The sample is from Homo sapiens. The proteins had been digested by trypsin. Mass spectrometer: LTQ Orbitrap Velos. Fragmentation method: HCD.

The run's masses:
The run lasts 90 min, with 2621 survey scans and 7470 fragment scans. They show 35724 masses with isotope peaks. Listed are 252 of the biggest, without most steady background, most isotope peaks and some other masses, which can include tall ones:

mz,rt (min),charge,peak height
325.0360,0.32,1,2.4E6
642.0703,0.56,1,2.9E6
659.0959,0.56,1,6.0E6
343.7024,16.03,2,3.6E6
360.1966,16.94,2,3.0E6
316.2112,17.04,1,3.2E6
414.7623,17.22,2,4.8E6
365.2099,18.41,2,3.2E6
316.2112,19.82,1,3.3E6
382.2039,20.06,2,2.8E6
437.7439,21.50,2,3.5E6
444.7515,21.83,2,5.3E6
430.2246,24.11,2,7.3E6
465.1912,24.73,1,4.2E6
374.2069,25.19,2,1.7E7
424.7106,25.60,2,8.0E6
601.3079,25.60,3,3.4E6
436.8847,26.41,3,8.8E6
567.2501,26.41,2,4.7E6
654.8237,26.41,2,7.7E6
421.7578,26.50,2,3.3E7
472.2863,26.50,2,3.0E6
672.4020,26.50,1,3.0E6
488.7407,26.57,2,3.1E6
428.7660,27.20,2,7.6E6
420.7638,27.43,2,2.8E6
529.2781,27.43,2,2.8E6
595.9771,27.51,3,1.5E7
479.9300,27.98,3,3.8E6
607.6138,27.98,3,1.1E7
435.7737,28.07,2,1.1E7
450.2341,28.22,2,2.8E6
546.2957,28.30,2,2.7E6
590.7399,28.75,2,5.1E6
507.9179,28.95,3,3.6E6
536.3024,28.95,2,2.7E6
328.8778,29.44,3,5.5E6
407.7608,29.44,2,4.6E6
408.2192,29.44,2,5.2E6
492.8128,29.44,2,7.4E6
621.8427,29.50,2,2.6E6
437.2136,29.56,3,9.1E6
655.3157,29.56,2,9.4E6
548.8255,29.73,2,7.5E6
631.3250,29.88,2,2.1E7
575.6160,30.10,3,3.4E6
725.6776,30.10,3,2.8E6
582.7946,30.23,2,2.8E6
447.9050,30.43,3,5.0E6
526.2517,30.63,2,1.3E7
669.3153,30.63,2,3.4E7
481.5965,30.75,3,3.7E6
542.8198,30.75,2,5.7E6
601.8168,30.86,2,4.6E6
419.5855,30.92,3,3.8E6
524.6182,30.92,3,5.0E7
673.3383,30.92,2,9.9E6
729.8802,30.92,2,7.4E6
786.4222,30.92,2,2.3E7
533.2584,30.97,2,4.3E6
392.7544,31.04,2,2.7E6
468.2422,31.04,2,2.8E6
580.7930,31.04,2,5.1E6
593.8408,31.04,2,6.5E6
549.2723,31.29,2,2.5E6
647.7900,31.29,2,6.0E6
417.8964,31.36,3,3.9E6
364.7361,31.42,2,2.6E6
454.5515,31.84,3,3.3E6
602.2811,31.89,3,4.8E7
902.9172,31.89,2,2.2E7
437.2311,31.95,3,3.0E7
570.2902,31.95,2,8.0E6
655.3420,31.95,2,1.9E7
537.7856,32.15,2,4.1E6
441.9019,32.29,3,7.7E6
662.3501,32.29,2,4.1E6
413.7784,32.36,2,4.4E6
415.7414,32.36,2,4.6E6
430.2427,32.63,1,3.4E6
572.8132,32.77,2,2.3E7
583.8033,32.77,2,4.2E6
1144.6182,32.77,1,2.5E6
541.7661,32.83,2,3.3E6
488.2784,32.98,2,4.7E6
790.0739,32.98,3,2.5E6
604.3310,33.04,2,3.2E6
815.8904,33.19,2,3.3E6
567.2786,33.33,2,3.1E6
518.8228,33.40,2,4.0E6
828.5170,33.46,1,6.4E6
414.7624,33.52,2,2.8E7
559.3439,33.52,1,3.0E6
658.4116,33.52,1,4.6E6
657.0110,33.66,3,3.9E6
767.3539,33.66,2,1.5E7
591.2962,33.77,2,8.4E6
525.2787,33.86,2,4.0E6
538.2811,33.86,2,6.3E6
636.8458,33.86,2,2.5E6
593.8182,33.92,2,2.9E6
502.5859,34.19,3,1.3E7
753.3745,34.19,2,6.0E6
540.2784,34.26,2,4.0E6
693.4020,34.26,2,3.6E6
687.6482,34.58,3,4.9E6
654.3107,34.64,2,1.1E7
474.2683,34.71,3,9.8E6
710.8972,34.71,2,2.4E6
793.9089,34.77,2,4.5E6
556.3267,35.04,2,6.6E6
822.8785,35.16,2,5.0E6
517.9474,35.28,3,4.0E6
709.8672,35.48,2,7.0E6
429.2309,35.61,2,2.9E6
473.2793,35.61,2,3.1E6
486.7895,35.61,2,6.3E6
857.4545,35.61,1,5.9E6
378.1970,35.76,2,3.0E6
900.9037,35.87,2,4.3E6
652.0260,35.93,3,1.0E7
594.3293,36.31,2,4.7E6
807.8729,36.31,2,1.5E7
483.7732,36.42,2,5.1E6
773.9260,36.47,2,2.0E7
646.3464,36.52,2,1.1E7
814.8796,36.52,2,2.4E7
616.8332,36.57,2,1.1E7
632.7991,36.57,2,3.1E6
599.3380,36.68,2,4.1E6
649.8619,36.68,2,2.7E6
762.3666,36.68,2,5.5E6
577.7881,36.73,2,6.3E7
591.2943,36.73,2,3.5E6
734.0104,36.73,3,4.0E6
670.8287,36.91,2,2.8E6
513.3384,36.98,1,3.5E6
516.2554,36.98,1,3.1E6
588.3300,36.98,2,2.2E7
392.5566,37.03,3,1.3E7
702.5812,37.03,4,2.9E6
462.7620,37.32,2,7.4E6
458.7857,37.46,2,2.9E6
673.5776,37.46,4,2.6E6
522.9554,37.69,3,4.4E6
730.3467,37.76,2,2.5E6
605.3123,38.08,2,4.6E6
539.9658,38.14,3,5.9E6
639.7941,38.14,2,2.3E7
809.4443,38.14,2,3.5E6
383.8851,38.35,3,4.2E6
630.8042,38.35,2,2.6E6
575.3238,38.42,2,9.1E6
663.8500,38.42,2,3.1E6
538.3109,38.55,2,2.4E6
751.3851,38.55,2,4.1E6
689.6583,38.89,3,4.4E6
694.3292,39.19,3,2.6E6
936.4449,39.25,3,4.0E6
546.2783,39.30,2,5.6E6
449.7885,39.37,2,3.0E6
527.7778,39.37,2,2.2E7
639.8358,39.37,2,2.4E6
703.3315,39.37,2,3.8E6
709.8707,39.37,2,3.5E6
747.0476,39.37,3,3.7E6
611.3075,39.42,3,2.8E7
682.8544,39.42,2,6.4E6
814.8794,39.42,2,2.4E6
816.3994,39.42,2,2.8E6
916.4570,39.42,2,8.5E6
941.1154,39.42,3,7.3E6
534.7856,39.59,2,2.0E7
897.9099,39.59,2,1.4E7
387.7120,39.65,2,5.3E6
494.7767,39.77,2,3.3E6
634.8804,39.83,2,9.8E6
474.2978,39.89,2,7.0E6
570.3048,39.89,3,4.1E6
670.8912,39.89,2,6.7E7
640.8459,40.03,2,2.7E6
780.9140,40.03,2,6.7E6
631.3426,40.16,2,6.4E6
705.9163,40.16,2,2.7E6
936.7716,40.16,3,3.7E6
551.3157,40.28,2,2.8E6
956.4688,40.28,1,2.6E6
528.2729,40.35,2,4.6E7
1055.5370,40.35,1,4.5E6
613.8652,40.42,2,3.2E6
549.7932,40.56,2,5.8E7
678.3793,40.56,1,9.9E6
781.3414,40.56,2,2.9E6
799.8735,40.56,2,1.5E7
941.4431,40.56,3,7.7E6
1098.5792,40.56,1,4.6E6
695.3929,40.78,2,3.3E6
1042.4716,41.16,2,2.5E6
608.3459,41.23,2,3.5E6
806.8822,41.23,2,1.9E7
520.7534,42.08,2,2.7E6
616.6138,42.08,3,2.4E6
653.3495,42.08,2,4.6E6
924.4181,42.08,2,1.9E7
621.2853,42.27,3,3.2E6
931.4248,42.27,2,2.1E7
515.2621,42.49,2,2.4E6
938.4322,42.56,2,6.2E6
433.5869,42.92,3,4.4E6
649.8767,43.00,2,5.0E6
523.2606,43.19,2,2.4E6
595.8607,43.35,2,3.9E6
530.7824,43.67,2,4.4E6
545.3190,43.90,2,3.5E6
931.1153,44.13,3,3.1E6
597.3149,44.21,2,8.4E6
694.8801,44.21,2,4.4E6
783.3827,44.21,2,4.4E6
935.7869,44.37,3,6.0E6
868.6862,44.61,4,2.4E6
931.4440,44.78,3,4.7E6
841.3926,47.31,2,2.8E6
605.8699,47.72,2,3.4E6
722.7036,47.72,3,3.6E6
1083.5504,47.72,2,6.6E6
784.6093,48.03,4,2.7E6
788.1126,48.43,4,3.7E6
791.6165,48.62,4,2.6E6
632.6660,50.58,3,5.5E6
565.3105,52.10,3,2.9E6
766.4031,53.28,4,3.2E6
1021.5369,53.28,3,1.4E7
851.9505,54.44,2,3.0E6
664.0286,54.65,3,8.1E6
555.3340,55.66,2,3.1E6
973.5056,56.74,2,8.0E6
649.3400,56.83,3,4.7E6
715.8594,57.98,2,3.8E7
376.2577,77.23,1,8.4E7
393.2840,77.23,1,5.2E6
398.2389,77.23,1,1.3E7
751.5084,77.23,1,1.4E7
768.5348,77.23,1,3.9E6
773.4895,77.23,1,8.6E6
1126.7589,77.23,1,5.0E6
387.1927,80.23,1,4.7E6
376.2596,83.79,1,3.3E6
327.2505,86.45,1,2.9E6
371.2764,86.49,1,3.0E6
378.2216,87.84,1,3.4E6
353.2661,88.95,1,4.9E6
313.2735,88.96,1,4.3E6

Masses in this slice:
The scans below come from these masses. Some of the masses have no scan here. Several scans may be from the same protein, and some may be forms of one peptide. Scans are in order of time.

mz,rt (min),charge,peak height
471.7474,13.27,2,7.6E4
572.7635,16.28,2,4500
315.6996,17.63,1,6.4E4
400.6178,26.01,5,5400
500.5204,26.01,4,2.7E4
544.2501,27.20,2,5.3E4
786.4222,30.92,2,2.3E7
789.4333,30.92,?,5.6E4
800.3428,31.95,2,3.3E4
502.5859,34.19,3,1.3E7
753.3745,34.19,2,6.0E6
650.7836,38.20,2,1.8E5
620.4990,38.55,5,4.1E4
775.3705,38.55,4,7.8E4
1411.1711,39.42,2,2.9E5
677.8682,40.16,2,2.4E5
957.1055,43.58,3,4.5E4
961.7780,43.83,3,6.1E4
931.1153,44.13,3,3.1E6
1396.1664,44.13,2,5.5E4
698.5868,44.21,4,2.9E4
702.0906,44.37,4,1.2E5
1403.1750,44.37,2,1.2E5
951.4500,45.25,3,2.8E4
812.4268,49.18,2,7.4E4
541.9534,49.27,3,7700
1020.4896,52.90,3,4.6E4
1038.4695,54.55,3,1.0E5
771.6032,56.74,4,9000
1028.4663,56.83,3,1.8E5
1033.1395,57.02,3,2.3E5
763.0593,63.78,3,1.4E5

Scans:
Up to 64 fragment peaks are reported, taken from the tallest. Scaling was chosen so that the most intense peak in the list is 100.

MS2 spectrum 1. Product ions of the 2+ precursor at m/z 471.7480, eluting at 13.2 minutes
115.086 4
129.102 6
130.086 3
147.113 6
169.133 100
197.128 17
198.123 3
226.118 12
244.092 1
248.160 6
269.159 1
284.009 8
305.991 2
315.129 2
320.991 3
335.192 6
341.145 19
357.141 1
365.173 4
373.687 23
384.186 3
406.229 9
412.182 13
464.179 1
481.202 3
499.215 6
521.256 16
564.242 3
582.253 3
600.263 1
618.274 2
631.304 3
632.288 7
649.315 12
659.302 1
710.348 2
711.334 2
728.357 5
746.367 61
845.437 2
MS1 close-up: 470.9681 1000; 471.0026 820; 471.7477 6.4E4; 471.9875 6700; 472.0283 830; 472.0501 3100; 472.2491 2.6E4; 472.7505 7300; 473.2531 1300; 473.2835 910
Possible sequences:
#1 PVPQDASTK 99%
Marked peaks: 129.102 is y1-H2O, 130.086 is y1-NH3, 147.113 is y1, 169.133 is a2, 197.128 is b2, 198.123 is int(PQ-CO), 226.118 is int(PQ), 244.092 is int(QD), 248.160 is y2, 315.129 is int(QDA), 335.192 is y3, 341.145 is int(PQD), 365.173 is y7-NH3++, 373.687 is y7++, 406.229 is y4, 412.182 is int(PQDA), 499.215 is int(PQDAS), 521.256 is y5, 600.263 is int(PQDAST), 631.304 is y6-H2O, 632.288 is y6-NH3, 649.315 is y6, 728.357 is y7-H2O, 746.367 is y7, 845.437 is y8

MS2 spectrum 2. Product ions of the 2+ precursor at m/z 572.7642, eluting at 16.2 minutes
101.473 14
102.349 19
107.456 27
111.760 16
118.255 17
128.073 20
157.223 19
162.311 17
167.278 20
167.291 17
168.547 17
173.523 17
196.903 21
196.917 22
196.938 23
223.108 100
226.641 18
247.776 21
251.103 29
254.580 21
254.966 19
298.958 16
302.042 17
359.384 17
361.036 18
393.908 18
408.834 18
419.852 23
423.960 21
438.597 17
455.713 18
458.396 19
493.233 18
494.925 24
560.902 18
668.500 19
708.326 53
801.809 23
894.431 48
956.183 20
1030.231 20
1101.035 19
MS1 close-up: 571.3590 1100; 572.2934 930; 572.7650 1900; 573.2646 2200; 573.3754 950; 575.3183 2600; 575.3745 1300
Possible sequences:
#1 SYSVGASGSSSR 55%
#2 anything else 45%
Marked peaks: 223.108 is a2, 251.103 is b2, 493.233 is y5, 708.326 is y8, 894.431 is y10

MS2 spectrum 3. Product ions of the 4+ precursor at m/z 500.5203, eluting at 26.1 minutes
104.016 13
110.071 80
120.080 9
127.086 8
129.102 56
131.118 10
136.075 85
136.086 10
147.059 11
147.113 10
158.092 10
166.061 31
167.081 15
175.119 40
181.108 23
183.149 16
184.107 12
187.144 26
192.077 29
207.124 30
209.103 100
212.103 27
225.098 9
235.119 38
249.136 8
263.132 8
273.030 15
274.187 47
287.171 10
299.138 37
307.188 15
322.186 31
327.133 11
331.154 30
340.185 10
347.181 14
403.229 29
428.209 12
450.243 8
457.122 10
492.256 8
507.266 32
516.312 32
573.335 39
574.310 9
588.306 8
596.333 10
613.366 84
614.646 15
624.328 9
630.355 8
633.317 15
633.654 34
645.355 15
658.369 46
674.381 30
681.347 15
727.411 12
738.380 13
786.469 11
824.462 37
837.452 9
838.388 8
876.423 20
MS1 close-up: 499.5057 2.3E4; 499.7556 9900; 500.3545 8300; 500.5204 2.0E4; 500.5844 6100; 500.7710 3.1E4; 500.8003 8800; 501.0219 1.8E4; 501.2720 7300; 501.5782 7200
Possible sequences:
#1 AHLQGPLSHPHPNPIEVR 99%
Marked peaks: 110.071 is H immonium, 158.092 is y1-NH3, 175.119 is y1, 181.108 is a2, 184.107 is int(PN-CO), 207.124 is int(HP-CO), 209.103 is b2, 212.103 is int(PN), 225.098 is int(SH), 235.119 is int(HP), 274.187 is y2, 307.188 is y5++, 322.186 is b3, 340.185 is int(PIE), 403.229 is y3, 450.243 is b4, 507.266 is b5, 516.312 is y4, 588.306 is b11++, 596.333 is y5-NH3, 613.366 is y5, 633.317 is y11-NH3++, 727.411 is y6, 824.462 is y7

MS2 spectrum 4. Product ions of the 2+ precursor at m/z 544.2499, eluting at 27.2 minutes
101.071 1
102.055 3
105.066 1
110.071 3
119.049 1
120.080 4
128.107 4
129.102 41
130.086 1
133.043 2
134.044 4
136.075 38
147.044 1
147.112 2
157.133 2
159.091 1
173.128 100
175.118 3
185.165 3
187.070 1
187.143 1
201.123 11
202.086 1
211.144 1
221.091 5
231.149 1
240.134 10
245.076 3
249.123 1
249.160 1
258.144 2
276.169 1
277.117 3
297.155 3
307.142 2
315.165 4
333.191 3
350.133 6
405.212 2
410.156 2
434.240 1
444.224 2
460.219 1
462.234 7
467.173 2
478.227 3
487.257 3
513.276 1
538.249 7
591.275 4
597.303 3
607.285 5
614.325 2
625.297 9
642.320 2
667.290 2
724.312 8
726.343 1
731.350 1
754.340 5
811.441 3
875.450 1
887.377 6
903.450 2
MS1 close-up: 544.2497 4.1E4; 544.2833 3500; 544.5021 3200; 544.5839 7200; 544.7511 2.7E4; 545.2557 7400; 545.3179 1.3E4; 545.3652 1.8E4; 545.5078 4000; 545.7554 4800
Possible sequences:
#1 SIYGEKFED 85%
#2 anything else 15%
Marked peaks: 102.055 is E immonium, 120.080 is F immonium, 134.044 is y1, 136.075 is Y immonium, 173.128 is a2, 187.070 is int(GE), 201.123 is b2, 221.091 is int(YG), 240.134 is int(EK-H2O), 245.076 is y2-H2O, 249.123 is int(FE-CO), 258.144 is int(EK), 276.169 is int(KF), 277.117 is int(FE), 297.155 is int(GEK-H2O), 315.165 is int(GEK), 350.133 is int(YGE), 405.212 is int(EKF), 410.156 is y3, 462.234 is int(GEKF), 478.227 is int(YGEK), 538.249 is y4, 667.290 is y5, 724.312 is y6, 887.377 is y7

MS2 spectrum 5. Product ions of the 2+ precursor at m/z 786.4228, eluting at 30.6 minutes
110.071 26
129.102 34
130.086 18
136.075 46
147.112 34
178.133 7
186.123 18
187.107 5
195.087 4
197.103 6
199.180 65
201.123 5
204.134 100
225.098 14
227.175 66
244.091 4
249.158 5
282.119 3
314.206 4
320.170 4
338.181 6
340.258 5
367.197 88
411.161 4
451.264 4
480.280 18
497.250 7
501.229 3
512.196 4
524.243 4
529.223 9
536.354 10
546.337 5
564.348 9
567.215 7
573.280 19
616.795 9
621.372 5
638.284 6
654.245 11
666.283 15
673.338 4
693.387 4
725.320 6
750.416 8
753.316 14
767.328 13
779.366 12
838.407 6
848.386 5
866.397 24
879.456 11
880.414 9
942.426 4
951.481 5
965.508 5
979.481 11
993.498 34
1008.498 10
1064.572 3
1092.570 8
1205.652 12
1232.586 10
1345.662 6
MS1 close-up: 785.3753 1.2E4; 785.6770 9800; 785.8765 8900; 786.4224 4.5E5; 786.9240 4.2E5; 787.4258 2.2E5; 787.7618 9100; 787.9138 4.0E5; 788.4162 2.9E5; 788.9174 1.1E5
Possible sequences:
#1 LLSLHIGAC[Carbamidomethyl]ESIMK 90%
Marked peaks: 110.071 is H immonium, 129.102 is y1-H2O, 130.086 is y1-NH3, 147.112 is y1, 199.180 is a2, 227.175 is b2, 314.206 is b3, 320.170 is int(SLH-H2O), 338.181 is int(SLH), 451.264 is int(LSLH), 536.354 is a5, 546.337 is b5-H2O, 564.348 is b5, 573.280 is y10++, 673.338 is y12++, 767.328 is y6, 965.508 is b9, 1008.498 is y9, 1345.662 is y12

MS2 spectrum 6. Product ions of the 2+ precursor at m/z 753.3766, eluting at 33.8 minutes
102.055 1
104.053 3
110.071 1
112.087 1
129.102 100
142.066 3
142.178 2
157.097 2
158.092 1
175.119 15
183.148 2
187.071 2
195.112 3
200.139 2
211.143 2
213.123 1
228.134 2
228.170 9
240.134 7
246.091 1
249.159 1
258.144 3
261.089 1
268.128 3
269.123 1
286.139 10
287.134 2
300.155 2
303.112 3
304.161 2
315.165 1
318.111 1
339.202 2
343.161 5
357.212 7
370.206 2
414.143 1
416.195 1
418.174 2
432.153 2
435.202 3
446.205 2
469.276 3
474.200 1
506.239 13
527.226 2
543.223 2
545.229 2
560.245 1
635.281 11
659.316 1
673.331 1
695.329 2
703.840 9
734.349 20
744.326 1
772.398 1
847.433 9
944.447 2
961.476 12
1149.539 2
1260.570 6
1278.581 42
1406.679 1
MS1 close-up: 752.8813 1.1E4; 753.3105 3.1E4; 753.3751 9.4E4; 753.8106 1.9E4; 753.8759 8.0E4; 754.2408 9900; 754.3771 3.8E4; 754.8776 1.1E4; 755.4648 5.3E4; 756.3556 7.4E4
Possible sequences:
#1 VKEGMNIVEAMER 99%
Marked peaks: 102.055 is E immonium, 104.053 is M immonium, 112.087 is R-NH3 immonium, 158.092 is y1-NH3, 175.119 is y1, 187.071 is int(EG), 200.139 is int(NI-CO), 211.143 is b2-NH3, 228.134 is int(NI), 228.170 is b2, 240.134 is int(KE-H2O), 246.091 is int(MN), 258.144 is int(KE), 261.089 is int(ME), 287.134 is y2-NH3, 300.155 is int(VEA), 303.112 is int(GMN), 304.161 is y2, 315.165 is int(KEG), 318.111 is int(EGM), 339.202 is b3-H2O, 357.212 is b3, 416.195 is int(GMNI), 418.174 is y3-NH3, 432.153 is int(EGMN), 435.202 is y3, 446.205 is int(KEGM), 506.239 is y4, 635.281 is y5, 659.316 is b6, 695.329 is y12-NH3++, 703.840 is y12++, 734.349 is y6, 772.398 is b7, 847.433 is y7, 944.447 is y8-NH3, 961.476 is y8, 1149.539 is y10, 1260.570 is y11-H2O, 1278.581 is y11, 1406.679 is y12

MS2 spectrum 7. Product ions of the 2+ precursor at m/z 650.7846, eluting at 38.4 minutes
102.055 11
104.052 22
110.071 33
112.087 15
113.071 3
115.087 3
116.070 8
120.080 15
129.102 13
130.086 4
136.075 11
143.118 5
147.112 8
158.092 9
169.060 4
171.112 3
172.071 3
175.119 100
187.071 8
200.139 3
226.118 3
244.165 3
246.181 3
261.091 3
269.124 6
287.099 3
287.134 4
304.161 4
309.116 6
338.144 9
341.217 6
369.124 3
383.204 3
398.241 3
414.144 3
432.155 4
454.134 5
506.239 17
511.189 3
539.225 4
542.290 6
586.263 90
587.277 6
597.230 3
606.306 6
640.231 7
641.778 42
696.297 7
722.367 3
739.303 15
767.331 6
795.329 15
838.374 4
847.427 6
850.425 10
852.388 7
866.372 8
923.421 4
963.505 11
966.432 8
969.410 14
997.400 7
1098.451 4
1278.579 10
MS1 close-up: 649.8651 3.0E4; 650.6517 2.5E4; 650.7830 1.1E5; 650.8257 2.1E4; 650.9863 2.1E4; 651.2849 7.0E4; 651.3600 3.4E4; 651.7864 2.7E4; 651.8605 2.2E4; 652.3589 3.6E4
Against scan 6, the neutral mass is about 205.18 Da lighter. The peaks in common include scan 6's y1, y2 and y4.
Possible sequences:
#1 EGMNIVEAMER, carrying a sodium ion in place of a proton (+21.982 Da) at an undetermined site 90%
Marked peaks: 102.055 is a1, 104.052 is M immonium, 112.087 is R-NH3 immonium, 158.092 is y1-NH3, 169.060 is b2-H2O, 175.119 is y1, 187.071 is b2, 261.091 is int(ME), 287.134 is y2-NH3, 304.161 is y2, 414.144 is b4-H2O, 432.155 is b4, 506.239 is y4, 586.263 is y10++, 640.231 is y5-NH3, 641.778 is precursor-H2O++, 739.303 is y6-NH3, 767.331 is a7, 795.329 is b7, 838.374 is a8, 852.388 is y7-NH3, 866.372 is b8, 966.432 is y8-NH3, 969.410 is a9, 997.400 is b9

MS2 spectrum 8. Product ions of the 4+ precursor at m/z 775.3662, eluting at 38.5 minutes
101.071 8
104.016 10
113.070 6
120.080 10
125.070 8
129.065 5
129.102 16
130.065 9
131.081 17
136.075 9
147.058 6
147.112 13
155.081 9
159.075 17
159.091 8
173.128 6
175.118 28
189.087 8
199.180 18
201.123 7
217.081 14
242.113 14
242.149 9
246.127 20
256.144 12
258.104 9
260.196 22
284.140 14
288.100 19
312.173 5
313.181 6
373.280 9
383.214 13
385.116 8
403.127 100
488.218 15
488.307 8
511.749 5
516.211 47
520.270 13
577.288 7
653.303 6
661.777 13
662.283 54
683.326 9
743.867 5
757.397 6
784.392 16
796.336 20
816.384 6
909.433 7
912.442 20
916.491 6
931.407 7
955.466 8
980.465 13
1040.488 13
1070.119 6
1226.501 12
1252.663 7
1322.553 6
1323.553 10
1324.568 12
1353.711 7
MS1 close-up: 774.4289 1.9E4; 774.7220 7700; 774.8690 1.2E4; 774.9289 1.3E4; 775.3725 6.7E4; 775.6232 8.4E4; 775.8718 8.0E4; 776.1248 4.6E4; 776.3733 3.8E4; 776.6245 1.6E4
Possible sequences:
#1 ASTDTMGRPC[Carbamidomethyl]LPWNSATVLQQTYHAHR 90%
Marked peaks: 101.071 is Q immonium, 131.081 is a2, 136.075 is Y immonium, 159.075 is b2, 159.091 is W immonium, 175.118 is y1, 242.113 is b3-H2O, 312.173 is y2, 383.214 is y3, 511.749 is y8-H2O++, 520.270 is y4, 577.288 is y9++, 683.326 is y5, 784.392 is y6, 912.442 is y7, 1040.488 is y8, 1252.663 is y10, 1353.711 is y11

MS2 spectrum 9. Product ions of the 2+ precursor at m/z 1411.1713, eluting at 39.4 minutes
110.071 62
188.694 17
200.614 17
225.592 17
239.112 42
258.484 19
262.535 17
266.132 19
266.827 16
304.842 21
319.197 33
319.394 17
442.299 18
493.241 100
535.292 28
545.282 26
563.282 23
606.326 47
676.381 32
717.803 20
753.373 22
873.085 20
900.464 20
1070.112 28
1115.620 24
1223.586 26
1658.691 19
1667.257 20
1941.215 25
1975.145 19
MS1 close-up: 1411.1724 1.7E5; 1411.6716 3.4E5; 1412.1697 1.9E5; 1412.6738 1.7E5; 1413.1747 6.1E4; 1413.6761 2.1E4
Possible sequences:
#1 HTGPGILSM[Oxidation]ANAGPNTNGSQFFIC[Propionamide]TAK 40%
#2 anything else 60%
Marked peaks: 110.071 is H immonium, 239.112 is b2, 319.197 is y3, 493.241 is y4, 545.282 is b6-H2O, 606.326 is y5, 676.381 is b7, 900.464 is y7, 1223.586 is b13

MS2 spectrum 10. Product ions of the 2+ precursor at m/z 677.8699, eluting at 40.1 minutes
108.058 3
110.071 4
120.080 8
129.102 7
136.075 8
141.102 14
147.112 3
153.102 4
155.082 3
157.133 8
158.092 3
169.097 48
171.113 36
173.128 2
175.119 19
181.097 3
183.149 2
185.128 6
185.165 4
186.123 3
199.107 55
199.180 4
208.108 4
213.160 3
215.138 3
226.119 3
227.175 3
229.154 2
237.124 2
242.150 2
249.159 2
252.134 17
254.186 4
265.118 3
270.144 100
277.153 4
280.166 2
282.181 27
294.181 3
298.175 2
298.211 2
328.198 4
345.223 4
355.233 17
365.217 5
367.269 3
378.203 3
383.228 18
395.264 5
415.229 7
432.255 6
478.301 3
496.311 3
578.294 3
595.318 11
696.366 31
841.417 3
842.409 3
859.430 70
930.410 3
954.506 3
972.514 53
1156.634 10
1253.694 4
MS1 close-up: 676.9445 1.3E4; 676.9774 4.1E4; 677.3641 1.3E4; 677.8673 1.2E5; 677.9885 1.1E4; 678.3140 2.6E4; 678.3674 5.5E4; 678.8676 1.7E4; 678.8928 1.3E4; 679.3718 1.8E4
Possible sequences:
#1 TPAILYTYSGLR 99%
Marked peaks: 136.075 is Y immonium, 141.102 is int(PA-CO), 157.133 is int(AI-CO), 158.092 is y1-NH3, 169.097 is int(PA), 171.113 is a2, 175.119 is y1, 181.097 is b2-H2O, 185.128 is int(AI), 199.107 is b2, 199.180 is int(IL-CO), 227.175 is int(IL), 237.124 is int(YT-CO), 242.150 is a3, 249.159 is int(LY-CO), 252.134 is b3-H2O, 265.118 is int(YT), 270.144 is b3, 277.153 is int(LY), 282.181 is int(PAI), 298.211 is int(AIL), 328.198 is y3-NH3, 345.223 is y3, 355.233 is a4, 365.217 is b4-H2O, 378.203 is int(LYT), 383.228 is b4, 395.264 is int(PAIL), 415.229 is y4-NH3, 432.255 is y4, 478.301 is b5-H2O, 496.311 is b5, 578.294 is y5-NH3, 595.318 is y5, 696.366 is y6, 841.417 is y7-H2O, 842.409 is y7-NH3, 859.430 is y7, 954.506 is y8-H2O, 972.514 is y8, 1156.634 is y10, 1253.694 is y11

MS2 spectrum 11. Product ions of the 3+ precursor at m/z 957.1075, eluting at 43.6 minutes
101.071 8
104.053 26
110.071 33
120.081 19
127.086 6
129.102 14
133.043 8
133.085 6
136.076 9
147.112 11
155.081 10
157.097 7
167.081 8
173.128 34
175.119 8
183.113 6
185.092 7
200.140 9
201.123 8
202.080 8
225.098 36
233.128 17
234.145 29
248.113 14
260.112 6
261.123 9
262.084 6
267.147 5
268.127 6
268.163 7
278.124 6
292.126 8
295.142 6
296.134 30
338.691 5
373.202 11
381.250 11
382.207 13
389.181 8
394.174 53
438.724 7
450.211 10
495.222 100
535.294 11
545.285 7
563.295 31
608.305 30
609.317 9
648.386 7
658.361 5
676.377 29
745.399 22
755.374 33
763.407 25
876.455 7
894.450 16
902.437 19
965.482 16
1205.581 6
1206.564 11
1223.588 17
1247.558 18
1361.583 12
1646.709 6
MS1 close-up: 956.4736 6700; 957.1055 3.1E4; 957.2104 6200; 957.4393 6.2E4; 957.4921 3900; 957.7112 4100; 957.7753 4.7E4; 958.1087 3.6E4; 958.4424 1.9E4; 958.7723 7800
Possible sequences:
#1 HSAPGLLSMANSGPSTNGC[Carbamidomethyl]QFFITC[Carbamidomethyl]SK 99%
Marked peaks: 101.071 is Q immonium, 104.053 is M immonium, 110.071 is H immonium, 120.081 is F immonium, 127.086 is int(PG-CO), 129.102 is y1-H2O, 133.043 is C(cam) immonium, 147.112 is y1, 155.081 is int(PG), 157.097 is int(PS-CO), 167.081 is int(PS-H2O), 173.128 is int(LS-CO), 183.113 is int(LS-H2O), 185.092 is int(PS), 201.123 is int(LS), 202.080 is int(NS), 225.098 is b2, 234.145 is y2, 248.113 is y4++, 262.084 is int(TC[Carbamidomethyl]), 267.147 is int(FF-CO), 268.163 is int(PGL), 278.124 is b3-H2O, 295.142 is int(FF), 296.134 is b3, 338.691 is b7++, 373.202 is b8-H2O++, 381.250 is int(PGLL), 382.207 is b8++, 394.174 is y3, 438.724 is b9-H2O++, 450.211 is b5, 495.222 is y4, 535.294 is a6, 545.285 is b6-H2O, 563.295 is b6, 608.305 is y5, 658.361 is b7-H2O, 676.377 is b7, 745.399 is b8-H2O, 755.374 is y6, 763.407 is b8, 894.450 is b9, 902.437 is y7, 965.482 is b10, 1205.581 is b13-H2O, 1206.564 is b13-NH3, 1223.588 is b13, 1247.558 is y10, 1361.583 is y11, 1646.709 is y14

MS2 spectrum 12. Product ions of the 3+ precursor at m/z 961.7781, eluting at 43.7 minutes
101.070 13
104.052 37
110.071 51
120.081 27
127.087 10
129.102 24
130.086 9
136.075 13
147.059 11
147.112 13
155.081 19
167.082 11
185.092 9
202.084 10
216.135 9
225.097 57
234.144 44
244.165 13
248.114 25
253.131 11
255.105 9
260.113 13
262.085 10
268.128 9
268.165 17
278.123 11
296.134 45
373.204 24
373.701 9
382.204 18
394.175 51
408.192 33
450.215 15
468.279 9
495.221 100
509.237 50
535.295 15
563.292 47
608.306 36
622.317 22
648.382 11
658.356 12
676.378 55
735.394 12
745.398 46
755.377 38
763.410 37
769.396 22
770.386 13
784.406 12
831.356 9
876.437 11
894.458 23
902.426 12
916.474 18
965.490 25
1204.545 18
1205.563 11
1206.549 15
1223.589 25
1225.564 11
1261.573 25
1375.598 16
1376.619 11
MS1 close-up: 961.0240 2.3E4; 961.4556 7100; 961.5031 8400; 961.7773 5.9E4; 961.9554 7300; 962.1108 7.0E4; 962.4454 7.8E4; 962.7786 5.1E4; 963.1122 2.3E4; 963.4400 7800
Relative to scan 11, the neutral mass is about 14.01 Da heavier. Recurring here: scan 11's y1, y2, y3, y4, y4++, y5, y6 and y7. Moved by the same mass: scan 11's y10 to 1261.573, y11 to 1375.598.
Possible sequences:
#1 HSAPGLLSMANSGPSTNGC[Propionamide]QFFITC[Carbamidomethyl]SK 75%
#2 anything else 25%
Marked peaks: 101.070 is Q immonium, 104.052 is M immonium, 110.071 is H immonium, 120.081 is F immonium, 127.087 is int(PG-CO), 129.102 is y1-H2O, 130.086 is y1-NH3, 147.112 is y1, 155.081 is int(PG), 167.082 is int(PS-H2O), 185.092 is int(PS), 202.084 is int(NS), 216.135 is y2-H2O, 225.097 is b2, 234.144 is y2, 248.114 is y4++, 262.085 is int(TC[Carbamidomethyl]), 268.165 is int(PGL), 278.123 is b3-H2O, 296.134 is b3, 373.204 is b8-H2O++, 382.204 is b8++, 394.175 is y3, 450.215 is b5, 468.279 is int(PGLLS), 495.221 is y4, 535.295 is a6, 563.292 is b6, 608.306 is y5, 648.382 is a7, 658.356 is b7-H2O, 676.378 is b7, 745.398 is b8-H2O, 755.377 is y6, 763.410 is b8, 876.437 is b9-H2O, 894.458 is b9, 902.426 is y7, 965.490 is b10, 1204.545 is y9, 1205.563 is b13-H2O, 1206.549 is b13-NH3, 1223.589 is b13, 1261.573 is y10, 1375.598 is y11

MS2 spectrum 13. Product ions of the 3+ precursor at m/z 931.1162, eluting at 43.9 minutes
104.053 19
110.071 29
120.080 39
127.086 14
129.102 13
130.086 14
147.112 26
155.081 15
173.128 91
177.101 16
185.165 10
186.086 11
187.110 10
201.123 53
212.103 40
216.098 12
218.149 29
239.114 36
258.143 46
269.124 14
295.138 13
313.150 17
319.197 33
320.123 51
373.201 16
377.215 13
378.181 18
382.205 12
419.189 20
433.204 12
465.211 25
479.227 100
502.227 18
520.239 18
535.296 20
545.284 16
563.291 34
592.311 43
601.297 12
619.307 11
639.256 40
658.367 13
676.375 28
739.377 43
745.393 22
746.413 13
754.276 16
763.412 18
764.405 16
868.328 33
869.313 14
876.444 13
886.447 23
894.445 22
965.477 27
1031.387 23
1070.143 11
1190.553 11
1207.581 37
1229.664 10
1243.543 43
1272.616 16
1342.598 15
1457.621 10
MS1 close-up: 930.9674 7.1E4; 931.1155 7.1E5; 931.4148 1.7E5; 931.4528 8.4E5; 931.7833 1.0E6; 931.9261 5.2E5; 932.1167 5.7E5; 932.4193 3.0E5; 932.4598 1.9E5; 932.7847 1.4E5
Possible sequences:
#1 HTGPGILSMANAGPNTNGSQFFIC[Carbamidomethyl]TAK 99%
Marked peaks: 104.053 is M immonium, 110.071 is H immonium, 120.080 is F immonium, 127.086 is int(GP-CO), 129.102 is y1-H2O, 130.086 is y1-NH3, 147.112 is y1, 155.081 is int(GP), 186.086 is int(AN), 201.123 is y2-NH3, 212.103 is int(PN), 216.098 is int(NT), 218.149 is y2, 239.114 is b2, 269.124 is int(GPN), 295.138 is int(PNT-H2O), 313.150 is int(PNT), 319.197 is y3, 373.201 is b8-H2O++, 382.205 is b8++, 479.227 is y4, 535.296 is a6, 545.284 is b6-H2O, 563.291 is b6, 592.311 is y5, 658.367 is b7-H2O, 676.375 is b7, 739.377 is y6, 745.393 is b8-H2O, 763.412 is b8, 876.444 is b9-H2O, 886.447 is y7, 894.445 is b9, 965.477 is b10, 1190.553 is b13-NH3, 1207.581 is b13

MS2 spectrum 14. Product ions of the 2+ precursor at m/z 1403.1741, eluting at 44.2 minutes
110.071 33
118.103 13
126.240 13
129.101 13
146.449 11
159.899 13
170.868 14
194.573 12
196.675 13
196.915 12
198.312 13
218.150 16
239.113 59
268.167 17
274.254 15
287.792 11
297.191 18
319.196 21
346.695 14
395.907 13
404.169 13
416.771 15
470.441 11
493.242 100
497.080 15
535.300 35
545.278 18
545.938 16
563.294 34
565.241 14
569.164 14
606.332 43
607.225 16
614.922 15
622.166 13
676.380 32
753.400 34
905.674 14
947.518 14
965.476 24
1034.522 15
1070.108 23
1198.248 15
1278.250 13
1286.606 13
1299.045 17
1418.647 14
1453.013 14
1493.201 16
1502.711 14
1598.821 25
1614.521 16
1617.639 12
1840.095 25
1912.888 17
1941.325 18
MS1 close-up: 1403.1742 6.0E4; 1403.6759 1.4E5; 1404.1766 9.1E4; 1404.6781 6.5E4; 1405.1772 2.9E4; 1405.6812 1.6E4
Possible sequences:
#1 HTGPGILSMANAGPNTNGSQFFIC[Propionamide]TAK 40%
#2 anything else 60%
Marked peaks: 110.071 is H immonium, 129.101 is y1-H2O, 218.150 is y2, 239.113 is b2, 268.167 is int(PGI), 319.196 is y3, 493.242 is y4, 535.300 is a6, 545.278 is b6-H2O, 563.294 is b6, 606.332 is y5, 676.380 is b7, 753.400 is y6, 965.476 is b10, 1286.606 is y11, 1502.711 is b16-NH3

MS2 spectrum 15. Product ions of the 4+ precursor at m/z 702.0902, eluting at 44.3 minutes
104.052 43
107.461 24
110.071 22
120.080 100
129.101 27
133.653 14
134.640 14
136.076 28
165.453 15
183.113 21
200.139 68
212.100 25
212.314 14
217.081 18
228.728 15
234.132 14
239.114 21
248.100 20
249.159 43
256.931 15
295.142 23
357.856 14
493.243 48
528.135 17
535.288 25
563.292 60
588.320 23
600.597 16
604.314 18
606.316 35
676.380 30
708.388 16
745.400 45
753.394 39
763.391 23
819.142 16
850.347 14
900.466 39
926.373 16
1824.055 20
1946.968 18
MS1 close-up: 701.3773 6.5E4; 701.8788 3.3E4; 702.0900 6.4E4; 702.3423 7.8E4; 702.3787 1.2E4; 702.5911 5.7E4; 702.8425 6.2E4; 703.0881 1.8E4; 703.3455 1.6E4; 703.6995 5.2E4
Possible sequences:
#1 HTGPGILSMANAGPNTNGSQFFIC[Propionamide]TAK 40%
#2 anything else 60%
Marked peaks: 104.052 is M immonium, 110.071 is H immonium, 120.080 is F immonium, 129.101 is y1-H2O, 200.139 is y2-H2O, 239.114 is b2, 295.142 is int(FF), 493.243 is y4, 563.292 is b6, 588.320 is y5-H2O, 676.380 is b7, 745.400 is b8-H2O, 753.394 is y6, 900.466 is y7

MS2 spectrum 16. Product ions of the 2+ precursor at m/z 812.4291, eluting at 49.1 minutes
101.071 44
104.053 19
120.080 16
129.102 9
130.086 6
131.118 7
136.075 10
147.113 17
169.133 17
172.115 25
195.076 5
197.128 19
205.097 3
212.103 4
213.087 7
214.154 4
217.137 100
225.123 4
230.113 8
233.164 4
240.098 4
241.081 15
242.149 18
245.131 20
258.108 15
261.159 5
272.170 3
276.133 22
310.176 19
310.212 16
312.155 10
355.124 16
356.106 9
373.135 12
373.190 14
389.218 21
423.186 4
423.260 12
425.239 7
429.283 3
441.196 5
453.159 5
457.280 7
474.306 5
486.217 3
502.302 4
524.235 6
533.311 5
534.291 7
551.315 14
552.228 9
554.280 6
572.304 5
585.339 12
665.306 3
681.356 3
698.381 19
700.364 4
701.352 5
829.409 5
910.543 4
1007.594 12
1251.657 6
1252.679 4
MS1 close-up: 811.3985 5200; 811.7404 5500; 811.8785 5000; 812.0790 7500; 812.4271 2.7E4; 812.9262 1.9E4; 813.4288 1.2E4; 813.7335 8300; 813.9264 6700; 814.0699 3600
Possible sequences:
#1 MLQEDPVLFQLYK 99%
Marked peaks: 101.071 is Q immonium, 104.053 is M immonium, 120.080 is F immonium, 129.102 is y1-H2O, 130.086 is y1-NH3, 136.075 is Y immonium, 147.113 is y1, 169.133 is int(PV-CO), 197.128 is int(PV), 213.087 is int(DP), 214.154 is int(LQ-CO), 217.137 is a2, 230.113 is int(QE-CO), 233.164 is int(LF-CO), 240.098 is int(QE-H2O), 242.149 is int(LQ), 245.131 is b2, 258.108 is int(QE), 261.159 is int(LF), 276.133 is int(FQ), 310.176 is y2, 310.212 is int(PVL), 312.155 is int(DPV), 355.124 is int(QED-H2O), 373.135 is int(QED), 373.190 is b3, 389.218 is int(LFQ), 423.260 is y3, 425.239 is int(DPVL), 441.196 is int(EDPV), 457.280 is int(PVLF), 486.217 is int(LQED), 502.302 is int(LFQL), 533.311 is y4-H2O, 534.291 is y4-NH3, 551.315 is y4, 585.339 is int(PVLFQ), 681.356 is y5-NH3, 698.381 is y5, 910.543 is y7, 1007.594 is y8, 1251.657 is y10

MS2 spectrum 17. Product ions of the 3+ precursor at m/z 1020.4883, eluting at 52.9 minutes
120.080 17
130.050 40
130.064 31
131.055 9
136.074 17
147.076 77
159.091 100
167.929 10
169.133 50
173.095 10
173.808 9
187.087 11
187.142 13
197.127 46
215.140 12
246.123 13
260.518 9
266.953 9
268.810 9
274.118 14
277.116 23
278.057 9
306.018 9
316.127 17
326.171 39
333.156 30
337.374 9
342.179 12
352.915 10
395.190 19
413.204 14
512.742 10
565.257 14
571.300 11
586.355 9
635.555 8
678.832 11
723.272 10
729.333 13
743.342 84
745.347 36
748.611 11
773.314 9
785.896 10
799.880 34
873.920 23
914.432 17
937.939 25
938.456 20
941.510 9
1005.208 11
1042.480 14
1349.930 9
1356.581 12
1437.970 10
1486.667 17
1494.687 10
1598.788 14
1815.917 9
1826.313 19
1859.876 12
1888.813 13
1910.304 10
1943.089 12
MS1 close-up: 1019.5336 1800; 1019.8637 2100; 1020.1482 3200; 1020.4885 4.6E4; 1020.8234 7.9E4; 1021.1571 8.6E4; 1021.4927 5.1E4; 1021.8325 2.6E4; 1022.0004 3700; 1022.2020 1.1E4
Possible sequences:
#1 LTYDHFHQSVQEIFEVNNLPVESWQ 90%
Marked peaks: 120.080 is F immonium, 130.050 is y1-NH3, 131.055 is y1-NH3 M+1, 136.074 is Y immonium, 147.076 is y1, 159.091 is W immonium, 187.142 is a2, 197.127 is b2-H2O, 215.140 is b2, 246.123 is int(SW-CO), 274.118 is int(SW), 277.116 is int(FE), 316.127 is y2-NH3, 326.171 is int(PVE), 333.156 is y2, 342.179 is int(NNL), 413.204 is int(PVES), 512.742 is b8-H2O++, 565.257 is b9++, 678.832 is b11++, 743.342 is b12++, 745.347 is y6, 799.880 is b13++, 914.432 is b7, 937.939 is b15++, 1042.480 is b8, 1598.788 is b13

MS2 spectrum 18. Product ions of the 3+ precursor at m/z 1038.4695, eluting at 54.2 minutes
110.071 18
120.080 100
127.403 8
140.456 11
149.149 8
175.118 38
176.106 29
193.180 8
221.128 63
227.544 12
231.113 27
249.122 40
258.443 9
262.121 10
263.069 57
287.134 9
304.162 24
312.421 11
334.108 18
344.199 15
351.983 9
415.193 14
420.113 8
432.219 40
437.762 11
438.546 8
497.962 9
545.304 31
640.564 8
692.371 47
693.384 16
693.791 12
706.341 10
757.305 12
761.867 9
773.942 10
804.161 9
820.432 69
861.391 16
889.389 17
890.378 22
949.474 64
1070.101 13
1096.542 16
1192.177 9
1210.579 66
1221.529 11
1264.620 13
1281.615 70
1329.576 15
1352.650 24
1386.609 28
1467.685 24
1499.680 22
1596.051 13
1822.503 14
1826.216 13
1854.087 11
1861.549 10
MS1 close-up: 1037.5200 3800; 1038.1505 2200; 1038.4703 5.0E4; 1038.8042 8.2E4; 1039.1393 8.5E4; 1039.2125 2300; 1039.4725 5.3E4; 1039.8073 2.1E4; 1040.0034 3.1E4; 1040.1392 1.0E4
Possible sequences: unidentified

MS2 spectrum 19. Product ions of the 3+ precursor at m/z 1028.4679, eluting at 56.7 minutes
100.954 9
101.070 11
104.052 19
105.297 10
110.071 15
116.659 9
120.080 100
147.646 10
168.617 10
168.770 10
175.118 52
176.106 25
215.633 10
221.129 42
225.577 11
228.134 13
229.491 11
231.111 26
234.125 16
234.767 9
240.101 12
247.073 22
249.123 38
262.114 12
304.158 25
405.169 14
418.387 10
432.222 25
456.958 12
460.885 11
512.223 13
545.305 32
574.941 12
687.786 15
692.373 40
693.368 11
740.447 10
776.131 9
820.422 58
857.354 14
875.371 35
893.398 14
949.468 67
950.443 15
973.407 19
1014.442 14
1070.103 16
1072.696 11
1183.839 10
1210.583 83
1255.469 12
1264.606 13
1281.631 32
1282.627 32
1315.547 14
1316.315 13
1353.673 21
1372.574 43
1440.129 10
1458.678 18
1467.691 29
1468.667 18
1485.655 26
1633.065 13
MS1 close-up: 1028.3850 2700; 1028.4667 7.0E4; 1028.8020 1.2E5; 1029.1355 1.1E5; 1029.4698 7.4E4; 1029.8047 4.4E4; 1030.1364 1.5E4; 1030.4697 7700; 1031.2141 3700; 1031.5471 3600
Possible sequences:
#1 FTLDC[Carbamidomethyl]THPVEDGIMDAANFEQFLQER 99%
Marked peaks: 101.070 is Q immonium, 104.052 is M immonium, 110.071 is H immonium, 120.080 is F immonium, 175.118 is y1, 221.129 is a2, 231.111 is b2-H2O, 247.073 is int(MD), 249.123 is b2, 304.158 is y2, 432.222 is y3, 545.305 is y4, 692.373 is y5, 820.422 is y6, 857.354 is b7-H2O, 875.371 is b7, 949.468 is y7, 1210.583 is y9, 1264.606 is y10-NH3, 1281.631 is y10, 1282.627 is y10 M+1, 1315.547 is b11, 1372.574 is b12, 1467.691 is y12, 1468.667 is y25++, 1485.655 is b13

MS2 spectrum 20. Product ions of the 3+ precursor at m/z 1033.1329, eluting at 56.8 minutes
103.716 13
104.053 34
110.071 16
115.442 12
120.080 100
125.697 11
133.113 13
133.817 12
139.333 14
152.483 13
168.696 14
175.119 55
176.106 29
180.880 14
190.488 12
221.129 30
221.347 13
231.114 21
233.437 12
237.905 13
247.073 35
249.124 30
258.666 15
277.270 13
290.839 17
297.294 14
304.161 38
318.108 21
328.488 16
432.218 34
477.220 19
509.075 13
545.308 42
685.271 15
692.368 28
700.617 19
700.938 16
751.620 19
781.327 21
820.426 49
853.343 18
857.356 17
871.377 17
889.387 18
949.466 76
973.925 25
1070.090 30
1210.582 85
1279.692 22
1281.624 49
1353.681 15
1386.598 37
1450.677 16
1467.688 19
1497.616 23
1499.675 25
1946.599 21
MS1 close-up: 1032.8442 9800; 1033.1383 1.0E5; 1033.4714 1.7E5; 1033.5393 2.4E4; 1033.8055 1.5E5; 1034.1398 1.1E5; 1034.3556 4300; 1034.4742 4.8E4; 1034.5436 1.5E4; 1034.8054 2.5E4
Possible sequences: no reliable match

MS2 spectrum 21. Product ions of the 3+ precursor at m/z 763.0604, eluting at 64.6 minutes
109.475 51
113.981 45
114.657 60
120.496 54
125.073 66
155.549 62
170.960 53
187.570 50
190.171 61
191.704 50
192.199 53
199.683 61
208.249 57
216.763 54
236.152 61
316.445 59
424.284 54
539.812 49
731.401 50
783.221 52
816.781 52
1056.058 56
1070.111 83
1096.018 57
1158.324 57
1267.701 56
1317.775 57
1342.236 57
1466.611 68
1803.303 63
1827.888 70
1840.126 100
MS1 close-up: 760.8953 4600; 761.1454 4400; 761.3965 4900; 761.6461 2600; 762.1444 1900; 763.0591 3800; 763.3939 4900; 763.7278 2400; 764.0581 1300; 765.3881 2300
Possible sequences: no peptide assigned

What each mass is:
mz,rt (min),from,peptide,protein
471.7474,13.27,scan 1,PVPQDASTK,BAX
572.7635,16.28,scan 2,SYSVGASGSSSR (uncertain),"CPSF7, if the peptide is right"
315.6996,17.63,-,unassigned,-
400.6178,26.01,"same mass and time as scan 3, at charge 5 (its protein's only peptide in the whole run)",AHLQGPLSHPHPNPIEVR,WDFY3 (rests on one peptide)
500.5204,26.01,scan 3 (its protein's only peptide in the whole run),AHLQGPLSHPHPNPIEVR,WDFY3 (rests on one peptide)
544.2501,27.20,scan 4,SIYGEKFED,PPIA (or a close relative)
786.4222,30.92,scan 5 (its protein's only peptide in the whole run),LLSLHIGAC[Carbamidomethyl]ESIMK,VPS33B (rests on one peptide)
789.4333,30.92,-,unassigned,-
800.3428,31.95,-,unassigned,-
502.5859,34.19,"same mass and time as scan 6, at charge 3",VKEGMNIVEAMER,PPIA
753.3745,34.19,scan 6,VKEGMNIVEAMER,PPIA
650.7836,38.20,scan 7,"EGMNIVEAMER, carrying a sodium ion in place of a proton (+21.982 Da) at an undetermined site",PPIA
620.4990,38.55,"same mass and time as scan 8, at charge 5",ASTDTMGRPC[Carbamidomethyl]LPWNSATVLQQTYHAHR,PLAU
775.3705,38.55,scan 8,ASTDTMGRPC[Carbamidomethyl]LPWNSATVLQQTYHAHR,PLAU
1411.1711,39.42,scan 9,HTGPGILSM[Oxidation]ANAGPNTNGSQFFIC[Propionamide]TAK (only a guess),"PPIA, if the peptide is right"
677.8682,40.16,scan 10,TPAILYTYSGLR,CPSF7
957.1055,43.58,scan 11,HSAPGLLSMANSGPSTNGC[Carbamidomethyl]QFFITC[Carbamidomethyl]SK,PPIH
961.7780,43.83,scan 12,HSAPGLLSMANSGPSTNGC[Propionamide]QFFITC[Carbamidomethyl]SK (uncertain),"PPIH, if the peptide is right"
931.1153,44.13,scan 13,HTGPGILSMANAGPNTNGSQFFIC[Carbamidomethyl]TAK,PPIA
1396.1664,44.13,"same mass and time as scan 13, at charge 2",HTGPGILSMANAGPNTNGSQFFIC[Carbamidomethyl]TAK,PPIA
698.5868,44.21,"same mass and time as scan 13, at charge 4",HTGPGILSMANAGPNTNGSQFFIC[Carbamidomethyl]TAK,PPIA
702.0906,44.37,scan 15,HTGPGILSMANAGPNTNGSQFFIC[Propionamide]TAK (only a guess),"PPIA, if the peptide is right"
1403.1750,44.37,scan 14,HTGPGILSMANAGPNTNGSQFFIC[Propionamide]TAK (only a guess),"PPIA, if the peptide is right"
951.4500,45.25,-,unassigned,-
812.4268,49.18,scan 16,MLQEDPVLFQLYK,GTF2H1
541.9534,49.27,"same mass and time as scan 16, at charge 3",MLQEDPVLFQLYK,GTF2H1
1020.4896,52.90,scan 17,LTYDHFHQSVQEIFEVNNLPVESWQ,AP1G2
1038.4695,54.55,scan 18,unassigned,-
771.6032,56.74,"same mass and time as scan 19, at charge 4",FTLDC[Carbamidomethyl]THPVEDGIMDAANFEQFLQER,RPL22
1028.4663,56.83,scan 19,FTLDC[Carbamidomethyl]THPVEDGIMDAANFEQFLQER,RPL22
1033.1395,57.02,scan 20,unassigned,-
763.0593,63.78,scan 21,unassigned,-

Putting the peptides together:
- Scans 4, 6, 7 and 13: 4 peptides of Peptidyl-prolyl cis-trans isomerase A (PPIA, P62937). These scans cover residues 77-85, 92-118 and 132-144 of its 165 residues. 1 of the peptides could also come from a close relative. Scans 9, 14 and 15 may belong here too.